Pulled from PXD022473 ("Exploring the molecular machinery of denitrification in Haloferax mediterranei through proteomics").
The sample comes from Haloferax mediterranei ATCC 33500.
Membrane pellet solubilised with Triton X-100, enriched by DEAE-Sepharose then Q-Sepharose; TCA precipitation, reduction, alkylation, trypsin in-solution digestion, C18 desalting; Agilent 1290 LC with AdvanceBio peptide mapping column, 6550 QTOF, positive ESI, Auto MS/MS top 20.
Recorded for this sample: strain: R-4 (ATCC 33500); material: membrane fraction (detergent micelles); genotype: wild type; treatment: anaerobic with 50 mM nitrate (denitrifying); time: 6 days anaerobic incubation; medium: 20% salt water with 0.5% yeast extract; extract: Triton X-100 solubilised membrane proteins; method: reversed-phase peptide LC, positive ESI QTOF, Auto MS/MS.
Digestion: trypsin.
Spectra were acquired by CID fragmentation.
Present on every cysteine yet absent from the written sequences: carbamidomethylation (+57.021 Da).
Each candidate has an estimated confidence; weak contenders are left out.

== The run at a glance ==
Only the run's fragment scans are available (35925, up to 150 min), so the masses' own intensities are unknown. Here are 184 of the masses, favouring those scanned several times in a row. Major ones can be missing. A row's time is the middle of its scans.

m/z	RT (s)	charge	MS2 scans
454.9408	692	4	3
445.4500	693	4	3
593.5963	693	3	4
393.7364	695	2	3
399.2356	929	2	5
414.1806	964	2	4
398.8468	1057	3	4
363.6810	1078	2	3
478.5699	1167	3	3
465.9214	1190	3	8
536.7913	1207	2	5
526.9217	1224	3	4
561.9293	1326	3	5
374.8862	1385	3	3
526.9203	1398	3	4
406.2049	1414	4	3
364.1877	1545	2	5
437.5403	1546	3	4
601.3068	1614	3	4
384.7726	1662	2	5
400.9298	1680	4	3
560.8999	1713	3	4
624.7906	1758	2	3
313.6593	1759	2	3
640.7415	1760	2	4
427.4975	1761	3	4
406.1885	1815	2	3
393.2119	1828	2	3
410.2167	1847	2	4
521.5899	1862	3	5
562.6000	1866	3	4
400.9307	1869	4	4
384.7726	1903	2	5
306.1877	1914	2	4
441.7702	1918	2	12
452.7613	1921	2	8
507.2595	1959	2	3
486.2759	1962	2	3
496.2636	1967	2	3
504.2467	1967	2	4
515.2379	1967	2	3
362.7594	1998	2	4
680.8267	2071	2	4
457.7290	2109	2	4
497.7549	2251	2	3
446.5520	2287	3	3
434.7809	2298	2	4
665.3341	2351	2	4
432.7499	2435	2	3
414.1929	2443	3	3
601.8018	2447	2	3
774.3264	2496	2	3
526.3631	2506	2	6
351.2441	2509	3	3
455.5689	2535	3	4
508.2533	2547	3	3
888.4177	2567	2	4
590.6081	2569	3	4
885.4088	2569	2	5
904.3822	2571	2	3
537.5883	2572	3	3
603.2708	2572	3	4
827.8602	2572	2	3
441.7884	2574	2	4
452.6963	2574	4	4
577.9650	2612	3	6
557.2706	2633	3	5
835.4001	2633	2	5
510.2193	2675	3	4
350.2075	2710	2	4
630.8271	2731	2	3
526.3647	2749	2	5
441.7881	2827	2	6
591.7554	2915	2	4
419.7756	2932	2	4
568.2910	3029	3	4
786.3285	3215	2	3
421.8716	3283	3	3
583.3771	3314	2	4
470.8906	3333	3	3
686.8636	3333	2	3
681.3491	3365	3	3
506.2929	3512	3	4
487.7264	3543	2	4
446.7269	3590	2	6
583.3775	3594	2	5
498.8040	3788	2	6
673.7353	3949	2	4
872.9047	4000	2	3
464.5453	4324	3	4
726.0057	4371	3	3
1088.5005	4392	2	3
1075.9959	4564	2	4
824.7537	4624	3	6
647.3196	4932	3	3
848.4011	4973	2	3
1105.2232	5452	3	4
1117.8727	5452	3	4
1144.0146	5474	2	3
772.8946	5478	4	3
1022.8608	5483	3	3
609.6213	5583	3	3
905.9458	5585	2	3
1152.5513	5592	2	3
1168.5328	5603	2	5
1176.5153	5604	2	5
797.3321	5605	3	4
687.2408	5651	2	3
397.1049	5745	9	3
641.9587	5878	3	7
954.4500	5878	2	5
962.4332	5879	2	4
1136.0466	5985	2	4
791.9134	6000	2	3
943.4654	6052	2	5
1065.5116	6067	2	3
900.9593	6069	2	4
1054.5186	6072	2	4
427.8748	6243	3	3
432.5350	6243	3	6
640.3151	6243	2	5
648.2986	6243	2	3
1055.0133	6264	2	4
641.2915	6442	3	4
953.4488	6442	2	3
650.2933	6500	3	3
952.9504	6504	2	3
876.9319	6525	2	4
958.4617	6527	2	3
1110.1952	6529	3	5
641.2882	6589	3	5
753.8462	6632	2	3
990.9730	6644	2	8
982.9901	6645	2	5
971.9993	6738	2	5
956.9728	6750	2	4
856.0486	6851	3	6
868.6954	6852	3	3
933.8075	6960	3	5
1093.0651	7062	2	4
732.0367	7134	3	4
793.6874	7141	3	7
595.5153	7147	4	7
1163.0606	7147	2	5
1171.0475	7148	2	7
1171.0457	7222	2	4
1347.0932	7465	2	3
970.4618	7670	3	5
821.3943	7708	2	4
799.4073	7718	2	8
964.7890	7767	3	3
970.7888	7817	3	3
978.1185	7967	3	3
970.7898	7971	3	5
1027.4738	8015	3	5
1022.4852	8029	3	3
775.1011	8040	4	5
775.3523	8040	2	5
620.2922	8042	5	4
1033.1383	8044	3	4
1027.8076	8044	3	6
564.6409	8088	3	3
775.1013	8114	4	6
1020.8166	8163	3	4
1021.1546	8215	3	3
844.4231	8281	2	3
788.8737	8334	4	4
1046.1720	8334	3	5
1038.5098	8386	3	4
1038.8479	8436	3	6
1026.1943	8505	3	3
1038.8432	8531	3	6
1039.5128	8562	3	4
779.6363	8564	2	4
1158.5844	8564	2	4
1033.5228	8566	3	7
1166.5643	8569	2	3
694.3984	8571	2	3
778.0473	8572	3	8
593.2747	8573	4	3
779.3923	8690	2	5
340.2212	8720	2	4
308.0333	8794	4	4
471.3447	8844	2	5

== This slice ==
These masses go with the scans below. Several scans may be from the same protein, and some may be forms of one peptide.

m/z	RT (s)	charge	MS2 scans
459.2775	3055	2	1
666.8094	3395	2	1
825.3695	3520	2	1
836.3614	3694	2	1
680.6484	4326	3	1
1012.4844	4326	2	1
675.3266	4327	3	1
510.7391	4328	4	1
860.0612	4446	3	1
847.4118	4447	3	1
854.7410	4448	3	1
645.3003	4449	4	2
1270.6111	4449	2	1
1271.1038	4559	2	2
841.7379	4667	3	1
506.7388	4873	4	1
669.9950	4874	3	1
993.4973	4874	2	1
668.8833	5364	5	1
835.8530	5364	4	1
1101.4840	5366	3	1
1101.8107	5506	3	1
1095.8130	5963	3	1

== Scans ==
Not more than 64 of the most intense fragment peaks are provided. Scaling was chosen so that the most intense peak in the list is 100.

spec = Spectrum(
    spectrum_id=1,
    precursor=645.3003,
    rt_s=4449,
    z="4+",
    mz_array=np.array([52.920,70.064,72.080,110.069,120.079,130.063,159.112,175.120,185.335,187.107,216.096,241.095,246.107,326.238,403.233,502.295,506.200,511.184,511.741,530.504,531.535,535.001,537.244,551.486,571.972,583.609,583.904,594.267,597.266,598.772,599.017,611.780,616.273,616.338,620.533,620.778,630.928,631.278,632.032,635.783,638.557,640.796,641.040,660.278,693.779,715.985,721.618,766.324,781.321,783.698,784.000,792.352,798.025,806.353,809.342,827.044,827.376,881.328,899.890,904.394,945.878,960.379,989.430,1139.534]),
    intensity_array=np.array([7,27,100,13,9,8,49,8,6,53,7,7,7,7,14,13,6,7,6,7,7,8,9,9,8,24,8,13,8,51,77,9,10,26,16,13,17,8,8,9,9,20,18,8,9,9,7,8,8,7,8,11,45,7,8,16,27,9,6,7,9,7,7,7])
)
What it could be: {"VSPDTTVVWEWTGNGGTHNVVER, carrying a potassium ion in place of a proton (+37.956 Da) at an undetermined site": 0.40}
Protein: Halocyanin (hcp5, I3R3N3), if the peptide is right
Peak annotations: imm P at 70.064; imm V at 72.080; imm H at 110.069; a2 at 159.112; y1 at 175.120; b2 at 187.107; int. GGT at 216.096; y3 at 403.233; y4 at 502.295; y21 4+ at 598.772; y5 at 616.338; y22 4+ at 620.533; y22 4+ isotope at 620.778; parent-H2O 4+ at 640.796; parent-NH3 4+ at 641.040; y21 3+ at 798.025; y22 3+ at 827.044; y22 3+ isotope at 827.376; y11 at 1139.534

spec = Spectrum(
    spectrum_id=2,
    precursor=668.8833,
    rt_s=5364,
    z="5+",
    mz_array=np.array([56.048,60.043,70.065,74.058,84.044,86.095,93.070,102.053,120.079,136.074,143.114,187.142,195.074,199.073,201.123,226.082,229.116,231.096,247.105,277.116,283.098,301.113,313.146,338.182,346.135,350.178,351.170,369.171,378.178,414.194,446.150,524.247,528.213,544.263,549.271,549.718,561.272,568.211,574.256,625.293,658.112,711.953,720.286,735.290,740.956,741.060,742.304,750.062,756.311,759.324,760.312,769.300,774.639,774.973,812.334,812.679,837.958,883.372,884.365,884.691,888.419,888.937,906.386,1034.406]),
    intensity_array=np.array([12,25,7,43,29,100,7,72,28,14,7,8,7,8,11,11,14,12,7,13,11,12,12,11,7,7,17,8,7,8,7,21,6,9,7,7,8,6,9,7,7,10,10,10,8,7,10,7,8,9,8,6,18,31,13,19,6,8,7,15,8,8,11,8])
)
What it could be: {"ENGLFESEITSTEGHTFEYTFEETGEYR with a calcium ion in place of two protons (+37.947 Da) (unlocalised)": 0.40}
Protein: Halocyanin (hcp5, I3R3N3), if the peptide is right
Peak annotations: imm S at 60.043; imm T at 74.058; imm E-H2O at 84.044; imm L/I at 86.095; a1 at 102.053; imm F at 120.079; imm Y at 136.074; b2-H2O at 226.082; int. TE at 231.096; int. FE at 277.116; b3-H2O at 283.098; b3 at 301.113; y5 2+ at 313.146; y2 at 338.182; b4 at 414.194; y4 at 524.247; b5 at 561.272; y5 at 625.293; y17 3+ at 711.953; y18 3+ at 740.956; b7-H2O at 759.324; b7-NH3 at 760.312; y19 3+ at 774.639; y19 3+ isotope at 774.973; y20 3+ at 812.334; y7 at 883.372; y22 3+ at 884.365; y22 3+ isotope at 884.691; b8 at 906.386

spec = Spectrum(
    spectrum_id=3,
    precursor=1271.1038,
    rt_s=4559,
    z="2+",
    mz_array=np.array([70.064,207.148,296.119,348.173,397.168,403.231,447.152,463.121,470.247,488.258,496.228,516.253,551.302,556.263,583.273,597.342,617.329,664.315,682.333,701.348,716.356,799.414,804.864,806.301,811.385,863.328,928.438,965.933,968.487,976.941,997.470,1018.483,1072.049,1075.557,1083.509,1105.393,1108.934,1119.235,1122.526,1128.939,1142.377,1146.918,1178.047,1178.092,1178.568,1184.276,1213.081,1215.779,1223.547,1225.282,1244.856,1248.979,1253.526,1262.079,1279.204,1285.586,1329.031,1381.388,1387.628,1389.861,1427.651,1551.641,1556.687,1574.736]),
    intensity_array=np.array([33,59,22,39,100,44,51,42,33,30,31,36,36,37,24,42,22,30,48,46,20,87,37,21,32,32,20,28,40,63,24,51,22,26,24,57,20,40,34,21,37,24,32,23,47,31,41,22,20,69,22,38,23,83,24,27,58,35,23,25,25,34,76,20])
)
What it could be: {"VSPDTTVVWEWTGN[+0.9840]GGTHNVVER": 0.90}
Protein: Halocyanin (hcp5, I3R3N3)
Peak annotations: imm P at 70.064; y3 at 403.231; b6-H2O at 583.273; b7-H2O at 682.333; b8 at 799.414; y9 at 968.487; y10 at 1083.509; y11-H2O at 1122.526; y21 2+ at 1178.047; y12-H2O at 1223.547; parent-H2O 2+ at 1262.079; y13 at 1427.651; y14 at 1556.687

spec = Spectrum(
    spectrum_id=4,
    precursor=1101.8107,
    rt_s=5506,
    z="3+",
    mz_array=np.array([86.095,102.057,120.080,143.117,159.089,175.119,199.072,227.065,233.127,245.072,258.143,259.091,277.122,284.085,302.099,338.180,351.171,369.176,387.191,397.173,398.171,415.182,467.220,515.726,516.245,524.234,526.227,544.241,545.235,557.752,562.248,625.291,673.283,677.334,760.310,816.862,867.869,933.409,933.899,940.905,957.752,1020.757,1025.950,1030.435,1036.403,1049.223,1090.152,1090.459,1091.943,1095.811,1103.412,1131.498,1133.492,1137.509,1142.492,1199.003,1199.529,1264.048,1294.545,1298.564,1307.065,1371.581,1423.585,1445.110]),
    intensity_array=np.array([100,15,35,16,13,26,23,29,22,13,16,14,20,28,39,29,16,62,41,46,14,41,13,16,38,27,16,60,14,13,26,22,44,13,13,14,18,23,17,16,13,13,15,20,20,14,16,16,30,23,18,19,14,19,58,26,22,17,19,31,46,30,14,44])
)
What it could be: {"EN[+0.9840]GLFESEITSTEGHTFEYTFEETGEYR": 0.95}
Protein: Halocyanin (hcp5, I3R3N3)
Peak annotations: imm L/I at 86.095; a1 at 102.057; imm F at 120.080; y1 at 175.119; b2-H2O at 227.065; b2 at 245.072; int. EE at 259.091; b3-H2O at 284.085; b3 at 302.099; y2 at 338.180; b4-H2O at 397.173; b4 at 415.182; y3 at 467.220; y8 2+ at 515.726; b5-H2O at 544.241; b5-NH3 at 545.235; b5 at 562.248; y5 at 625.291; b6-H2O at 673.283; b7-H2O at 760.310; b15 2+ at 816.862; y15 2+ at 933.409; b17 2+ at 940.905; y8 at 1030.435; y18 2+ at 1091.943; parent-H2O 3+ at 1095.811; y9 at 1131.498; y19-H2O 2+ at 1133.492; b20 2+ at 1137.509; y19 2+ at 1142.492; y10 at 1294.545; y22-NH3 2+ at 1298.564; y22 2+ at 1307.065; y23 2+ at 1371.581; y11 at 1423.585; y24 2+ at 1445.110

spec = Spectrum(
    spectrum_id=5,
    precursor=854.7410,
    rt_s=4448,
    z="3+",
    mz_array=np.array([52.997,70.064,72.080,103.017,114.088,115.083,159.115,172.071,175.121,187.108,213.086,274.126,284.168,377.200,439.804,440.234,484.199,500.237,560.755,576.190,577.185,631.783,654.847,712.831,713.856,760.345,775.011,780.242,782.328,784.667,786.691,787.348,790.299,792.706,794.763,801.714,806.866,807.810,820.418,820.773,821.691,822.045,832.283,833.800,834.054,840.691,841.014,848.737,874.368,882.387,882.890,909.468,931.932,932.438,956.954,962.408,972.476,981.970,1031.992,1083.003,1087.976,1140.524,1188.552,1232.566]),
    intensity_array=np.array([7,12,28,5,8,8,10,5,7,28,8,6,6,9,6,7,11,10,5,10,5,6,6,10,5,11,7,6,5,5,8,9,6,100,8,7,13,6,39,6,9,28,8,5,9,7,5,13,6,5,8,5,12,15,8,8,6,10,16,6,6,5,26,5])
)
What it could be: {"VSPDTTVVWEWTGNGGTHNVVER with a sodium ion in place of a proton (+21.982 Da) (unlocalised)": 0.40}
Protein: Halocyanin (hcp5, I3R3N3), if the peptide is right
Peak annotations: imm P at 70.064; imm V at 72.080; a2 at 159.115; y1 at 175.121; b2 at 187.108; y6 2+ at 377.200; b5 at 500.237; y13 2+ at 713.856; y21 3+ at 792.706; parent-H2O 3+ at 848.737; y15 2+ at 882.387; y15 2+ isotope at 882.890; y16 2+ at 931.932; y16 2+ isotope at 932.438; y18 2+ at 1031.992; y21 2+ at 1188.552

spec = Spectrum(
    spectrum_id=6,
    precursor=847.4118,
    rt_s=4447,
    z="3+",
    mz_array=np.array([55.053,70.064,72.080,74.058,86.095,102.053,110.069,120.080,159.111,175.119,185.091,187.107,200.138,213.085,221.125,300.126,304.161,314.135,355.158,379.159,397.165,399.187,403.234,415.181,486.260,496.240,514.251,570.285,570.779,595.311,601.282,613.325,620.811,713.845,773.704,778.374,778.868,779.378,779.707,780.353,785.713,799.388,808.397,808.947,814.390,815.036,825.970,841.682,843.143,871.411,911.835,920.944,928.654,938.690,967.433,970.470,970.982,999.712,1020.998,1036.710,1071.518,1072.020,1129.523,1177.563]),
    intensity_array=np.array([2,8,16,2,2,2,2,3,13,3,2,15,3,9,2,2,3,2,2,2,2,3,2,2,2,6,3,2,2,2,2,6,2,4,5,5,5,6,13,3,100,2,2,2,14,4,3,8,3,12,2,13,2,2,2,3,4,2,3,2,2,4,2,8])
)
What it could be: {"VSPDTTVVWEWTGNGGTHNVVER": 0.99}
Protein: Halocyanin (hcp5, I3R3N3)
Peak annotations: imm P at 70.064; imm V at 72.080; imm H at 110.069; a2 at 159.111; y1 at 175.119; b2 at 187.107; y2 at 304.161; int. PDT at 314.135; b4 at 399.187; y3 at 403.234; int. PDTT at 415.181; int. PDTTV at 514.251; y11 2+ at 570.285; b6 at 601.282; y12 2+ at 620.811; y13 2+ at 713.845; y14 2+ at 778.374; y22 3+ at 814.390; y15 2+ at 871.411; y16 2+ at 920.944; y17 2+ at 970.470; y18 2+ at 1020.998; y19 2+ at 1071.518; y19 2+ isotope at 1072.020; y21 2+ at 1177.563

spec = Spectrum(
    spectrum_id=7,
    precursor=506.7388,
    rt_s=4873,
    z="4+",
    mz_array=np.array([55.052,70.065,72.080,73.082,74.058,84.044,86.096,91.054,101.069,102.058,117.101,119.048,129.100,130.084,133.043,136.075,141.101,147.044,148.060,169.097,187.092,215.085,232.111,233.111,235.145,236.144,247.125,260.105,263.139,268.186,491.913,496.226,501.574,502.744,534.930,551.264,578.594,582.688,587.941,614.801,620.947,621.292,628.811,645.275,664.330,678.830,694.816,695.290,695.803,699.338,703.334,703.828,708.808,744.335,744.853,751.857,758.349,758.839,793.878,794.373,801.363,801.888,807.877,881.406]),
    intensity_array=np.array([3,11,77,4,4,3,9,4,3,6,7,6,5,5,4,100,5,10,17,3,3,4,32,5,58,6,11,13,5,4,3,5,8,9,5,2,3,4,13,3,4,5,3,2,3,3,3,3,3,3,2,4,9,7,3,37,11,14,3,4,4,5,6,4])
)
What it could be: unassigned

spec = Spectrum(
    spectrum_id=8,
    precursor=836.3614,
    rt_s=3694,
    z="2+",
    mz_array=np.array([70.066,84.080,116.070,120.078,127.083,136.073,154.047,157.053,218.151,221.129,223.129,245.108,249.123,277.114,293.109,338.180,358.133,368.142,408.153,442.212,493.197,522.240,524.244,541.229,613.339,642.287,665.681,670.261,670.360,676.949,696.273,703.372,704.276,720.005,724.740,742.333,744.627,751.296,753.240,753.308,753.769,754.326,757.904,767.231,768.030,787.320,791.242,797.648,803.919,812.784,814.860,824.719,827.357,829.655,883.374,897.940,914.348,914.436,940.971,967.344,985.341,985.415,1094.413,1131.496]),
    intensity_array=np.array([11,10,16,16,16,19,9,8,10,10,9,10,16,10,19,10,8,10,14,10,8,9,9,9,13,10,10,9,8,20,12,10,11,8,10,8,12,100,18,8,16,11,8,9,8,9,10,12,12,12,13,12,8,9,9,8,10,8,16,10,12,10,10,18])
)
What it could be: {"TFEYTFEETGEYR": 0.85}
Protein: Halocyanin (hcp5, I3R3N3)
Peak annotations: imm F at 120.078; imm Y at 136.073; a2 at 221.129; b2 at 249.123; y2 at 338.180; y4 at 524.244; b4 at 541.229; b5 at 642.287; y6 at 754.326; parent-H2O 2+ at 827.357; y7 at 883.374; y9 at 1131.496

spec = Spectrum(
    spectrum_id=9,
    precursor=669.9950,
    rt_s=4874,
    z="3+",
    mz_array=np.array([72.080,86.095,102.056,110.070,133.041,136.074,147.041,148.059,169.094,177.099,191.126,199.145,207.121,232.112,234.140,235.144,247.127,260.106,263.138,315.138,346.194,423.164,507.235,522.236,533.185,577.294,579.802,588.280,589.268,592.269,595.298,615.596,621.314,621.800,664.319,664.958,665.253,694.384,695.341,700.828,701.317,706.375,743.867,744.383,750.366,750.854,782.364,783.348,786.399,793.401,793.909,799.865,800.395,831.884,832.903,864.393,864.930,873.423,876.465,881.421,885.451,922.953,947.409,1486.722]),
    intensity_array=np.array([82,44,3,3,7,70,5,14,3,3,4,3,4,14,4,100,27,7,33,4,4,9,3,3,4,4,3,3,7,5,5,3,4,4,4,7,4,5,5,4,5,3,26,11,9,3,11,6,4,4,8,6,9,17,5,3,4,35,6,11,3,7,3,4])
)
What it could be: not identified

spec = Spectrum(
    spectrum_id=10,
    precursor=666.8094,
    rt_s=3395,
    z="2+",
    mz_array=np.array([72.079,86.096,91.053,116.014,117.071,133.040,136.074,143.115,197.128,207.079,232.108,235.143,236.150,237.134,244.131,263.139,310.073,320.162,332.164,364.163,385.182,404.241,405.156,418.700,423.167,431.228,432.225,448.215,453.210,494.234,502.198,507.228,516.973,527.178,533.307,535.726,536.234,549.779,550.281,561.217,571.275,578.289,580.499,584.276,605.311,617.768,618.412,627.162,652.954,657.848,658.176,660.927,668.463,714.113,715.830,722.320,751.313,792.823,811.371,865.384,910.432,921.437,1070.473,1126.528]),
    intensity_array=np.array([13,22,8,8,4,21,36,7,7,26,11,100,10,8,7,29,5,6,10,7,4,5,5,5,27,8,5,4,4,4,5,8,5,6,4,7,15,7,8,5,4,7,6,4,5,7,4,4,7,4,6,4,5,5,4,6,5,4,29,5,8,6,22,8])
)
What it could be: {"YVCVPHEQLGM": 0.99}
Protein: Halocyanin (hcp5, I3R3N3)
Peak annotations: imm V at 72.079; imm L/I at 86.096; imm C(cam) at 133.040; imm Y at 136.074; int. VP at 197.128; y2 at 207.079; a2 at 235.143; b2 at 263.139; y3 at 320.162; b3-H2O at 405.156; b3 at 423.167; y4 at 448.215; b8 2+ at 507.228; y7 at 811.371; y8 at 910.432; y9 at 1070.473; b9 at 1126.528

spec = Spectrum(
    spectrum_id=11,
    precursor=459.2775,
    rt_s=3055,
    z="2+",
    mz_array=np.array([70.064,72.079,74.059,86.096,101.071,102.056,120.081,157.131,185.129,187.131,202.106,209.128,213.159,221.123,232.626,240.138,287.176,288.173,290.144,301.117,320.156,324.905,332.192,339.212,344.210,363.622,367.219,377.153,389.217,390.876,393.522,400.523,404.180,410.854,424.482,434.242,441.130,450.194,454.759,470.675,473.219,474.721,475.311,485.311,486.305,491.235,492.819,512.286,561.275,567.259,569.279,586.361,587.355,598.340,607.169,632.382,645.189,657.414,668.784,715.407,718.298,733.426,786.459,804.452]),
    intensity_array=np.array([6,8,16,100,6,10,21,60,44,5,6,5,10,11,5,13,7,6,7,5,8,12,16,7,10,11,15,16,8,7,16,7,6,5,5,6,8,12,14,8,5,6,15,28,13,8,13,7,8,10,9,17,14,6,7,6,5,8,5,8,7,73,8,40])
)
What it could be: {"LAFTPAAVK": 0.90}
Protein: Halocyanin (hcp5, I3R3N3)
Peak annotations: imm P at 70.064; imm V at 72.079; imm T at 74.059; imm L/I at 86.096; imm F at 120.081; a2 at 157.131; b2 at 185.129; b3 at 332.192; y7 2+ at 367.219; y5 at 485.311; b5-H2O at 512.286; y6 at 586.361; y7-H2O at 715.407; y7 at 733.426; y8-H2O at 786.459; y8 at 804.452

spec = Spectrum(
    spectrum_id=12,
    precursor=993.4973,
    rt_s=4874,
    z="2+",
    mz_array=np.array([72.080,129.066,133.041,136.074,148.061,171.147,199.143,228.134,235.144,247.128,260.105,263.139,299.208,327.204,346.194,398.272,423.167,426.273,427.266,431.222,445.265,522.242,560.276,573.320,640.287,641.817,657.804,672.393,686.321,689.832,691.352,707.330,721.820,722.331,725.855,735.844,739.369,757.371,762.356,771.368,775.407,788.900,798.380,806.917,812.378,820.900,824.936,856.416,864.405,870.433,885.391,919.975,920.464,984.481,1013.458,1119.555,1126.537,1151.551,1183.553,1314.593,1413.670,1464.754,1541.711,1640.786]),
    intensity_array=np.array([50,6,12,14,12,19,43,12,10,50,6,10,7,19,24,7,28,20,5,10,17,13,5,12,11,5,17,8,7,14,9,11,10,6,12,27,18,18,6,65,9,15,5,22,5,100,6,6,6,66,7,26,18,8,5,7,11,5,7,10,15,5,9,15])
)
Relative to scan 10, this peptide measures about 653.38 Da heavier. The peaks in common include scan 10's b2, b3 and b9. Shifted by that mass: that scan's y7 to 1464.754 (y14 here).
What it could be: {"YVCVPHEQLGMVGAVVVE": 0.99}
Protein: Halocyanin (hcp5, I3R3N3)
Peak annotations: imm V at 72.080; int. GA at 129.066; imm Y at 136.074; y1 at 148.061; int. VV-CO at 171.147; int. VV at 199.143; int. VGA at 228.134; a2 at 235.144; y2 at 247.128; int. VC at 260.105; b2 at 263.139; int. VGAV at 327.204; y3 at 346.194; b3 at 423.167; y4 at 445.265; b4 at 522.242; y6 at 573.320; b11 2+ at 657.804; y7 at 672.393; b12 2+ at 707.330; b13 2+ at 735.844; b14-H2O 2+ at 762.356; b14 2+ at 771.368; b15-NH3 2+ at 812.378; b15 2+ at 820.900; b16 2+ at 870.433; b7 at 885.391; b17 2+ at 919.975; parent-H2O 2+ at 984.481; b8 at 1013.458; b9 at 1126.537; b10 at 1183.553; b11 at 1314.593; b12 at 1413.670; y14 at 1464.754; b14 at 1541.711; b15 at 1640.786

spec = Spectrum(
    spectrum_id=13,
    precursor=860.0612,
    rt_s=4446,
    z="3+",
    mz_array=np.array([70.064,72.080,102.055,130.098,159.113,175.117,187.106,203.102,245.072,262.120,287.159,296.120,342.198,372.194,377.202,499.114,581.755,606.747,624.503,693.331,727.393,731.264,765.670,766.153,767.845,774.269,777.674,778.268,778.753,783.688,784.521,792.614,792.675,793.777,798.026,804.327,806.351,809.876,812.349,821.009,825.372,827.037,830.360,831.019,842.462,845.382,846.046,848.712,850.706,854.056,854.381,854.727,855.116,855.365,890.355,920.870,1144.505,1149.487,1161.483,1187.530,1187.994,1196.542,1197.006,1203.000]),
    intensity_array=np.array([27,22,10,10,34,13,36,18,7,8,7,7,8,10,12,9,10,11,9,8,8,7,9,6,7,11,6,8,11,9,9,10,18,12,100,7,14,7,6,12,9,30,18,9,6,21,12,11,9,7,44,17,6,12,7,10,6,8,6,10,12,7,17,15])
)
What it could be: no confident match

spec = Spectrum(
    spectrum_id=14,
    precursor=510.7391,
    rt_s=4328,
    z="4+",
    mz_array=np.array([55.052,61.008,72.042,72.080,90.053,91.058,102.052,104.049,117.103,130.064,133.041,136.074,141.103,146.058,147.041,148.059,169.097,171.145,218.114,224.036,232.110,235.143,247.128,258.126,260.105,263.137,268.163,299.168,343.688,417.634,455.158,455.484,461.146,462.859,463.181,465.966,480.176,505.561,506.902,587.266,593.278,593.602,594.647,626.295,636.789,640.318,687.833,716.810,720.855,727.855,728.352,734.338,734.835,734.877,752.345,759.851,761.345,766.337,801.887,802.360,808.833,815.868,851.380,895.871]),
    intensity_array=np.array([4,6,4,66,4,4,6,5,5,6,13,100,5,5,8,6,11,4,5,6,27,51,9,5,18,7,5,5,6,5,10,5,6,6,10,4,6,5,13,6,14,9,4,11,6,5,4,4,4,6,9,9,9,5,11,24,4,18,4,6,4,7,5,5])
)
What it could be: no confident match

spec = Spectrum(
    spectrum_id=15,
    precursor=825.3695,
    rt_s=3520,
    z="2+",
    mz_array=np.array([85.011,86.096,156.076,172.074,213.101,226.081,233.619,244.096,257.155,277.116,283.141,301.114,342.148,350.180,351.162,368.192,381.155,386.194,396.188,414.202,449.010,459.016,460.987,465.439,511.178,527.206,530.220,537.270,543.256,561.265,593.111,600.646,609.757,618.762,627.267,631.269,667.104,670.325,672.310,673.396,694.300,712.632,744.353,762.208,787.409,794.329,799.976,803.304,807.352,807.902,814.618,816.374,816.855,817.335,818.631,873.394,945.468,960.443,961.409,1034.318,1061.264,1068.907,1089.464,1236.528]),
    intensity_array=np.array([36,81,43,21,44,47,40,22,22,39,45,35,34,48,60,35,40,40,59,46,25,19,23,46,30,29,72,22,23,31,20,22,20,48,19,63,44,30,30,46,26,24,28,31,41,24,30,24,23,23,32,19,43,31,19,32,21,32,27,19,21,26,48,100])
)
What it could be: {"ENGLFESEITSTEGH": 0.99}
Protein: Halocyanin (hcp5, I3R3N3)
Peak annotations: imm L/I at 86.096; y1 at 156.076; y2 at 213.101; b2-H2O at 226.081; b2 at 244.096; int. FE at 277.116; b3 at 301.114; y3 at 342.148; b4-H2O at 396.188; b4 at 414.202; y5 at 530.220; b5-H2O at 543.256; b5 at 561.265; y11-H2O 2+ at 609.757; y11 2+ at 618.762; y6 at 631.269; b6-H2O at 672.310; y7 at 744.353; parent-H2O 2+ at 816.374; parent-NH3 2+ at 816.855; y8 at 873.394; y9 at 960.443; y10 at 1089.464; y11 at 1236.528

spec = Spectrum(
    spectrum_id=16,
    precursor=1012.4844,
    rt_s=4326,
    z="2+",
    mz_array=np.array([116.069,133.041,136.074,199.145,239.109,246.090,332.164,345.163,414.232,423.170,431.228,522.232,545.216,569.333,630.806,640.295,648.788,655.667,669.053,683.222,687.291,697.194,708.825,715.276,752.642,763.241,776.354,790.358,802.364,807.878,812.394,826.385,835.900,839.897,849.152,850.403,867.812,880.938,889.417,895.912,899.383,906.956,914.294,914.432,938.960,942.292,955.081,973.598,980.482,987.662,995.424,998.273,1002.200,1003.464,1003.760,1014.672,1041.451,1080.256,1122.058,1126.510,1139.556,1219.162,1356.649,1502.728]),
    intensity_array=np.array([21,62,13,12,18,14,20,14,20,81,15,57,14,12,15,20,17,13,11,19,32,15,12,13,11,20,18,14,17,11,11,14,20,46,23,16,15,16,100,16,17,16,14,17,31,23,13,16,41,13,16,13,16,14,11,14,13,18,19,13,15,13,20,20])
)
What it could be: unidentified

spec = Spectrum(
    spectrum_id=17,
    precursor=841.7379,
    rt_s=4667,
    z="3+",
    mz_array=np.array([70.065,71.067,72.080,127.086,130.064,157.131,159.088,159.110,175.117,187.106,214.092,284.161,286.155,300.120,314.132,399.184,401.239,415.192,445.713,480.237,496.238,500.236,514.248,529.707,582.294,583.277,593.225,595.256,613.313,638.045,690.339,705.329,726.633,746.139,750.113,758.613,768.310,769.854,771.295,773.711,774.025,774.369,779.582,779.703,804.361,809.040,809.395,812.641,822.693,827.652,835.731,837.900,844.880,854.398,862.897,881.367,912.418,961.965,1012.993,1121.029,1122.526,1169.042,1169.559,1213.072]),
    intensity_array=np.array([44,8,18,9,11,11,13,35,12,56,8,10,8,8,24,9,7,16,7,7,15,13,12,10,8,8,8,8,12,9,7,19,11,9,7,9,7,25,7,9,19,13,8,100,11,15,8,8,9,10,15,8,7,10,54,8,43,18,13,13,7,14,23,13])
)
What it could be: {"VSPDTTVVWEWTGNGGTHN[-17.0265]VVER": 0.40, "VSPDTTVVWEWTGN[-17.0265]GGTHNVVER": 0.30}
The fragments leave the site open.
Protein: Halocyanin (hcp5, I3R3N3), if the peptide is right
Peak annotations under the best match: imm P at 70.065; imm P isotope at 71.067; imm V at 72.080; a2 at 159.110; y1 at 175.117; b2 at 187.106; b3 at 284.161; y2-H2O at 286.155; int. SPD at 300.120; int. PDT at 314.132; b4 at 399.184; int. TTVV at 401.239; b5 at 500.236; int. PDTTV at 514.248; y5-NH3 at 582.294; b6-H2O at 583.277; int. PDTTVV at 613.313; y13 2+ at 705.329; y14 2+ at 769.854; y21 3+ at 779.703; parent-H2O 3+ at 835.731; y15 2+ at 862.897; y16 2+ at 912.418; y17 2+ at 961.965; y11 at 1122.526; y21 2+ at 1169.042

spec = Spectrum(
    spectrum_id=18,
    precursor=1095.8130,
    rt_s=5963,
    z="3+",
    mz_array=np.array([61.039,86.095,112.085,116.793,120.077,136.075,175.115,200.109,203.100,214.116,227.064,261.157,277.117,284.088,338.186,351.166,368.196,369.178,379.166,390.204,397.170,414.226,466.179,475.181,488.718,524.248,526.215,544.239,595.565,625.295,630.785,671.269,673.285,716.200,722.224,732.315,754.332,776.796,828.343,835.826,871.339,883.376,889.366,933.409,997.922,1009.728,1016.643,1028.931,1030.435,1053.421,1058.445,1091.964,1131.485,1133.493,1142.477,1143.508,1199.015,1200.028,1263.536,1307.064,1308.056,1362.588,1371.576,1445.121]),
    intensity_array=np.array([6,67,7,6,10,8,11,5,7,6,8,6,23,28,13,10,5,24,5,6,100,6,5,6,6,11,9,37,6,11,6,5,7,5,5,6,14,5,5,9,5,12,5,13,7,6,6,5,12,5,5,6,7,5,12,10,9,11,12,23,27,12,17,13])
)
Relative to scan 4, this peptide measures about 17.99 Da lighter. Recurring here: scan 4's y8, y9, y15 2+, y18 2+, y19 2+, y22 2+, y23 2+ and y24 2+.
What it could be: {"EN[-17.0265]GLFESEITSTEGHTFEYTFEETGEYR": 0.70}
Protein: Halocyanin (hcp5, I3R3N3), if the peptide is right
Peak annotations: imm L/I at 86.095; imm Y at 136.075; b2 at 227.064; int. FE at 277.117; b3 at 284.088; y2 at 338.186; a4 at 369.178; b4-H2O at 379.166; int. LFE at 390.204; b4 at 397.170; y4 at 524.248; b5 at 544.239; y5 at 625.295; b6 at 673.285; y6 at 754.332; b8-H2O at 871.339; y7 at 883.376; b8 at 889.366; y15 2+ at 933.409; y16 2+ at 997.922; y8 at 1030.435; y18 2+ at 1091.964; y9 at 1131.485; y19-H2O 2+ at 1133.493; y19 2+ at 1142.477; y20 2+ at 1199.015; y21 2+ at 1263.536; y22 2+ at 1307.064; y23-H2O 2+ at 1362.588; y23 2+ at 1371.576; y24 2+ at 1445.121

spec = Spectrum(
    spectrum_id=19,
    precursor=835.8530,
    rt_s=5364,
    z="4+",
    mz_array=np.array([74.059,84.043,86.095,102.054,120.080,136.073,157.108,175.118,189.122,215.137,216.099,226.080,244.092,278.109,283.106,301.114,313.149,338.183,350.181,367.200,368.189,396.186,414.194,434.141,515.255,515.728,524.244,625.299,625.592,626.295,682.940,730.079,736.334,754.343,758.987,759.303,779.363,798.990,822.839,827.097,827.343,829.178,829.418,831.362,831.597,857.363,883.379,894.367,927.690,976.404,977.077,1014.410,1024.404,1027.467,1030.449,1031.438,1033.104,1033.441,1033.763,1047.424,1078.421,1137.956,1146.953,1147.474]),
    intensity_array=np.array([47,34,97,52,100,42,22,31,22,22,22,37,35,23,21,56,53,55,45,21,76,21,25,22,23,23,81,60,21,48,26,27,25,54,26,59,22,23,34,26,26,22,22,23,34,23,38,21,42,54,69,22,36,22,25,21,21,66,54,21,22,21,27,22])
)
What it could be: {"ENGLFESEITSTEGHTFEYTFEETGEYR plus a potassium ion in place of a proton (+37.956 Da), site not determined": 0.40}
Protein: Halocyanin (hcp5, I3R3N3), if the peptide is right
Peak annotations: imm T at 74.059; imm L/I at 86.095; a1 at 102.054; imm F at 120.080; imm Y at 136.073; y1-H2O at 157.108; y1 at 175.118; int. IT at 215.137; a2 at 216.099; b2-H2O at 226.080; b2 at 244.092; b3-H2O at 283.106; b3 at 301.114; y5 2+ at 313.149; y2 at 338.183; b4-H2O at 396.186; b4 at 414.194; y8 2+ at 515.728; y4 at 524.244; y5 at 625.299; y6-H2O at 736.334; y6 at 754.343; parent-NH3 4+ at 831.597; y7 at 883.379; y24 3+ at 976.404; y8 at 1030.449; y26 3+ at 1033.104; y26 3+ isotope at 1033.441; b20-NH3 2+ at 1147.474

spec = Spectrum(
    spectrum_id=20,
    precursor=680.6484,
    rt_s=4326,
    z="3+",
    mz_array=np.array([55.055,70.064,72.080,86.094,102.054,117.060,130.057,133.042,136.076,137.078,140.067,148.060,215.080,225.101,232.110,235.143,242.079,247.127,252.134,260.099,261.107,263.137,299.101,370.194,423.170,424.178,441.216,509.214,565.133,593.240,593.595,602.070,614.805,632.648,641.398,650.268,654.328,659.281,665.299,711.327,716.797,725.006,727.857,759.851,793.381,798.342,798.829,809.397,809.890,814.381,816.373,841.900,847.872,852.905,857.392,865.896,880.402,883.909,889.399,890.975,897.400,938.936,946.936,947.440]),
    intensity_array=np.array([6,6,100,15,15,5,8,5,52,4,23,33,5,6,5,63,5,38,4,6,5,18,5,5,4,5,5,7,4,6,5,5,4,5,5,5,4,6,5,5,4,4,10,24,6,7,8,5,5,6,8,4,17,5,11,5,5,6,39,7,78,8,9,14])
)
Compared with scan 12, this peptide measures about 53.94 Da heavier. The peaks in common include that scan's b2, b3, y1 and y2. Moved by the same mass, divided by the ion's charge: scan 12's b14 2+ to 798.342, b15 2+ to 847.872, b16 2+ to 897.400, b17 2+ to 946.936.
What it could be: {"YVCVPHEQLGM[+15.9949]VGAVVVE, carrying a calcium ion in place of two protons (+37.947 Da) at an undetermined site": 0.85}
Protein: Halocyanin (hcp5, I3R3N3)
Peak annotations: imm P at 70.064; imm V at 72.080; imm L/I at 86.094; imm E at 102.054; imm C(cam) at 133.042; imm Y at 136.076; imm Y isotope at 137.078; y1 at 148.060; a2 at 235.143; y2 at 247.127; b2 at 263.137; b3 at 423.170; y13 2+ at 711.327; y14-CH4SO 2+ at 727.857; y14 2+ at 759.851; b14 2+ at 798.342; y15 2+ at 809.397; b15 2+ at 847.872; y16-H2O 2+ at 880.402; y16 2+ at 889.399; b16 2+ at 897.400; y17 2+ at 938.936; b17 2+ at 946.936; b17 2+ isotope at 947.440

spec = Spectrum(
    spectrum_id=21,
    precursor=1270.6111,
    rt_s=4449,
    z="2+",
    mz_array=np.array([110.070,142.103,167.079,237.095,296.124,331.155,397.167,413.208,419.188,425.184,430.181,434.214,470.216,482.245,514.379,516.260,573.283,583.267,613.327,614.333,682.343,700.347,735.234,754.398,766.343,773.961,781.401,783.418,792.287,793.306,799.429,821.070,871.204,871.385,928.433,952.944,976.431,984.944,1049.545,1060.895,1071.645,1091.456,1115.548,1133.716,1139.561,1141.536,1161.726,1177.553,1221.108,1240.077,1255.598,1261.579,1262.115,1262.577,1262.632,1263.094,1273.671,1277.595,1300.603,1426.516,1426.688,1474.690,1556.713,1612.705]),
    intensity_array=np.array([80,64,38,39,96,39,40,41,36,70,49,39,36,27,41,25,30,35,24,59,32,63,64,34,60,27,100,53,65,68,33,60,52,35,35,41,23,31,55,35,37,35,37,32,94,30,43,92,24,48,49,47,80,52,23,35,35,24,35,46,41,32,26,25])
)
Against scan 3, this peptide measures about 0.99 Da lighter. The peaks in common include scan 3's b8. Moved by the same mass, divided by the ion's charge: scan 3's y13 to 1426.688, y21 2+ to 1177.553.
What it could be: {"VSPDTTVVWEWTGNGGTHNVVER": 0.90}
Protein: Halocyanin (hcp5, I3R3N3)
Peak annotations: imm H at 110.070; b6-H2O at 583.267; b7-H2O at 682.343; b7 at 700.347; b8-H2O at 781.401; b8 at 799.429; y11 at 1139.561; y21 2+ at 1177.553; parent-NH3 2+ at 1262.115; b11 at 1300.603; y13 at 1426.688; b15-NH3 at 1612.705

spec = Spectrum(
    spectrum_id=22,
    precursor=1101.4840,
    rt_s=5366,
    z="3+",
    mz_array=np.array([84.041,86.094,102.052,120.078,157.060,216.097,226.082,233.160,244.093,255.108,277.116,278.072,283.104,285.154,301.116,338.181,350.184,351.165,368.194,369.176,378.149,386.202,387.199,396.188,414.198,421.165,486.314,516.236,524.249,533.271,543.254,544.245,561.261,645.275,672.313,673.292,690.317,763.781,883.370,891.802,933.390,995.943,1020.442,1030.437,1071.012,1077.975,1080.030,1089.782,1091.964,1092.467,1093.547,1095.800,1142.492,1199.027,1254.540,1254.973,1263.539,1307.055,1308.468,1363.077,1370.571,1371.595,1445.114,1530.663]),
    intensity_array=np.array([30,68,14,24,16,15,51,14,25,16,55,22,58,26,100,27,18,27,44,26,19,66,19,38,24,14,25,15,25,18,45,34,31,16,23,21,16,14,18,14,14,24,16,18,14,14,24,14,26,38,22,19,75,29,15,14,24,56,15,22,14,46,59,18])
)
Compared with scan 4, the neutral mass is about 0.98 Da lighter. Recurring here: scan 4's y2, y8, y15 2+, y18 2+, y19 2+, y22 2+, y23 2+ and y24 2+. Shifted by that mass: that scan's b2 to 244.093, b3 to 301.116, b4 to 414.198, b5 to 561.261.
What it could be: {"ENGLFESEITSTEGHTFEYTFEETGEYR": 0.99}
Protein: Halocyanin (hcp5, I3R3N3)
Peak annotations: imm L/I at 86.094; a2 at 216.097; b2-H2O at 226.082; b2 at 244.093; int. FE at 277.116; b3-H2O at 283.104; int. NGL at 285.154; b3 at 301.116; y2 at 338.181; a4 at 386.202; b4-H2O at 396.188; b4 at 414.198; y4 at 524.249; a5 at 533.271; b5-H2O at 543.254; b5-NH3 at 544.245; b5 at 561.261; b6-NH3 at 673.292; b6 at 690.317; y7 at 883.370; y15 2+ at 933.390; b18-H2O 2+ at 995.943; y8 at 1030.437; b19-NH3 2+ at 1077.975; y18 2+ at 1091.964; y18 2+ isotope at 1092.467; parent-NH3 3+ at 1095.800; y19 2+ at 1142.492; y20 2+ at 1199.027; y21-H2O 2+ at 1254.540; y21 2+ at 1263.539; y22 2+ at 1307.055; y23-NH3 2+ at 1363.077; y23 2+ at 1371.595; y24 2+ at 1445.114

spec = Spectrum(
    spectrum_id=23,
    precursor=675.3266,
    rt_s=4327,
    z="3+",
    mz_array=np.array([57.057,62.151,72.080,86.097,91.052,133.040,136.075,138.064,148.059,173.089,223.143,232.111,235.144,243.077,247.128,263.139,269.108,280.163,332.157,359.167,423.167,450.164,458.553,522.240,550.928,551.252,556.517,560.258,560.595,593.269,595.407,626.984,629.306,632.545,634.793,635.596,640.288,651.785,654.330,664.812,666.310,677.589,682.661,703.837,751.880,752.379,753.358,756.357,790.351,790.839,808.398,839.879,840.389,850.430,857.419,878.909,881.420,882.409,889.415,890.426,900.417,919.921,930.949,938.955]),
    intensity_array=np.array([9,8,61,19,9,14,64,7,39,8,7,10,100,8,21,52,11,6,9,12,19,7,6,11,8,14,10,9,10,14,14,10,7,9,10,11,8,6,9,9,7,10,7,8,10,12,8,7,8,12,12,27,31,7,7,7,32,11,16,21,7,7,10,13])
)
Relative to scan 20, this peptide measures about 15.97 Da lighter. Shared peaks include scan 20's b2, b3, y1 and y2. Moved by the same mass, divided by the ion's charge: that scan's b14 2+ to 790.351, b15 2+ to 839.879, b16 2+ to 889.415, b17 2+ to 938.955, y14 2+ to 751.880.
What it could be: {"YVCVPHEQLGM[+15.9949]VGAVVVE, carrying a sodium ion in place of a proton (+21.982 Da) at an undetermined site": 0.90}
Protein: Halocyanin (hcp5, I3R3N3)
Peak annotations: imm V at 72.080; imm L/I at 86.097; imm Y at 136.075; y1 at 148.059; a2 at 235.144; y2 at 247.128; b2 at 263.139; b3 at 423.167; b4 at 522.240; y14 2+ at 751.880; y14 2+ isotope at 752.379; b6 at 756.357; b14 2+ at 790.351; b15 2+ at 839.879; y16 2+ at 881.420; b16 2+ at 889.415; y17 2+ at 930.949; b17 2+ at 938.955

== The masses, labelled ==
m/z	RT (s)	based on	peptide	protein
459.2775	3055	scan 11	LAFTPAAVK	hcp5
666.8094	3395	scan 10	YVCVPHEQLGM	hcp5
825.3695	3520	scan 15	ENGLFESEITSTEGH	hcp5
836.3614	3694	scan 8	TFEYTFEETGEYR	hcp5
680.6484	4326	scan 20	YVCVPHEQLGM[+15.9949]VGAVVVE, carrying a calcium ion in place of two protons (+37.947 Da) at an undetermined site	hcp5
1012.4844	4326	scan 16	unlabelled	-
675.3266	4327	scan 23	YVCVPHEQLGM[+15.9949]VGAVVVE plus a sodium ion in place of a proton (+21.982 Da), site not determined	hcp5
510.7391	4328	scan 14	unlabelled	-
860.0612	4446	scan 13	unlabelled	-
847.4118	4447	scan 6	VSPDTTVVWEWTGNGGTHNVVER	hcp5
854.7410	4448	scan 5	VSPDTTVVWEWTGNGGTHNVVER with a sodium ion in place of a proton (+21.982 Da) (unlocalised) (only a guess)	hcp5, if the peptide is right
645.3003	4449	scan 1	VSPDTTVVWEWTGNGGTHNVVER, carrying a potassium ion in place of a proton (+37.956 Da) at an undetermined site (only a guess)	hcp5, if the peptide is right
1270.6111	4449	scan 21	VSPDTTVVWEWTGNGGTHNVVER	hcp5
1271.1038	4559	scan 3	VSPDTTVVWEWTGN[+0.9840]GGTHNVVER	hcp5
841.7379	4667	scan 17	VSPDTTVVWEWTGNGGTHN[-17.0265]VVER (only a guess)	hcp5, if the peptide is right
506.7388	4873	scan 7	unlabelled	-
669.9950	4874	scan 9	unlabelled	-
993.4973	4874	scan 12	YVCVPHEQLGMVGAVVVE	hcp5
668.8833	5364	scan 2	ENGLFESEITSTEGHTFEYTFEETGEYR with a calcium ion in place of two protons (+37.947 Da) (unlocalised) (only a guess)	hcp5, if the peptide is right
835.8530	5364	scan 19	ENGLFESEITSTEGHTFEYTFEETGEYR with a potassium ion in place of a proton (+37.956 Da); the site is not settled (only a guess)	hcp5, if the peptide is right
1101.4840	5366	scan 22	ENGLFESEITSTEGHTFEYTFEETGEYR	hcp5
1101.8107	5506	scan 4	EN[+0.9840]GLFESEITSTEGHTFEYTFEETGEYR	hcp5
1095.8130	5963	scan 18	EN[-17.0265]GLFESEITSTEGHTFEYTFEETGEYR (uncertain)	hcp5, if the peptide is right

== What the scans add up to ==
- Scans 3, 4, 6, 8, 10, 11, 12, 15, 20, 21, 22 and 23: 7 peptides of Halocyanin (hcp5, I3R3N3). These scans cover residues 89-166 of its 166 residues. Scans 1, 2, 5, 17, 18 and 19 may belong here too.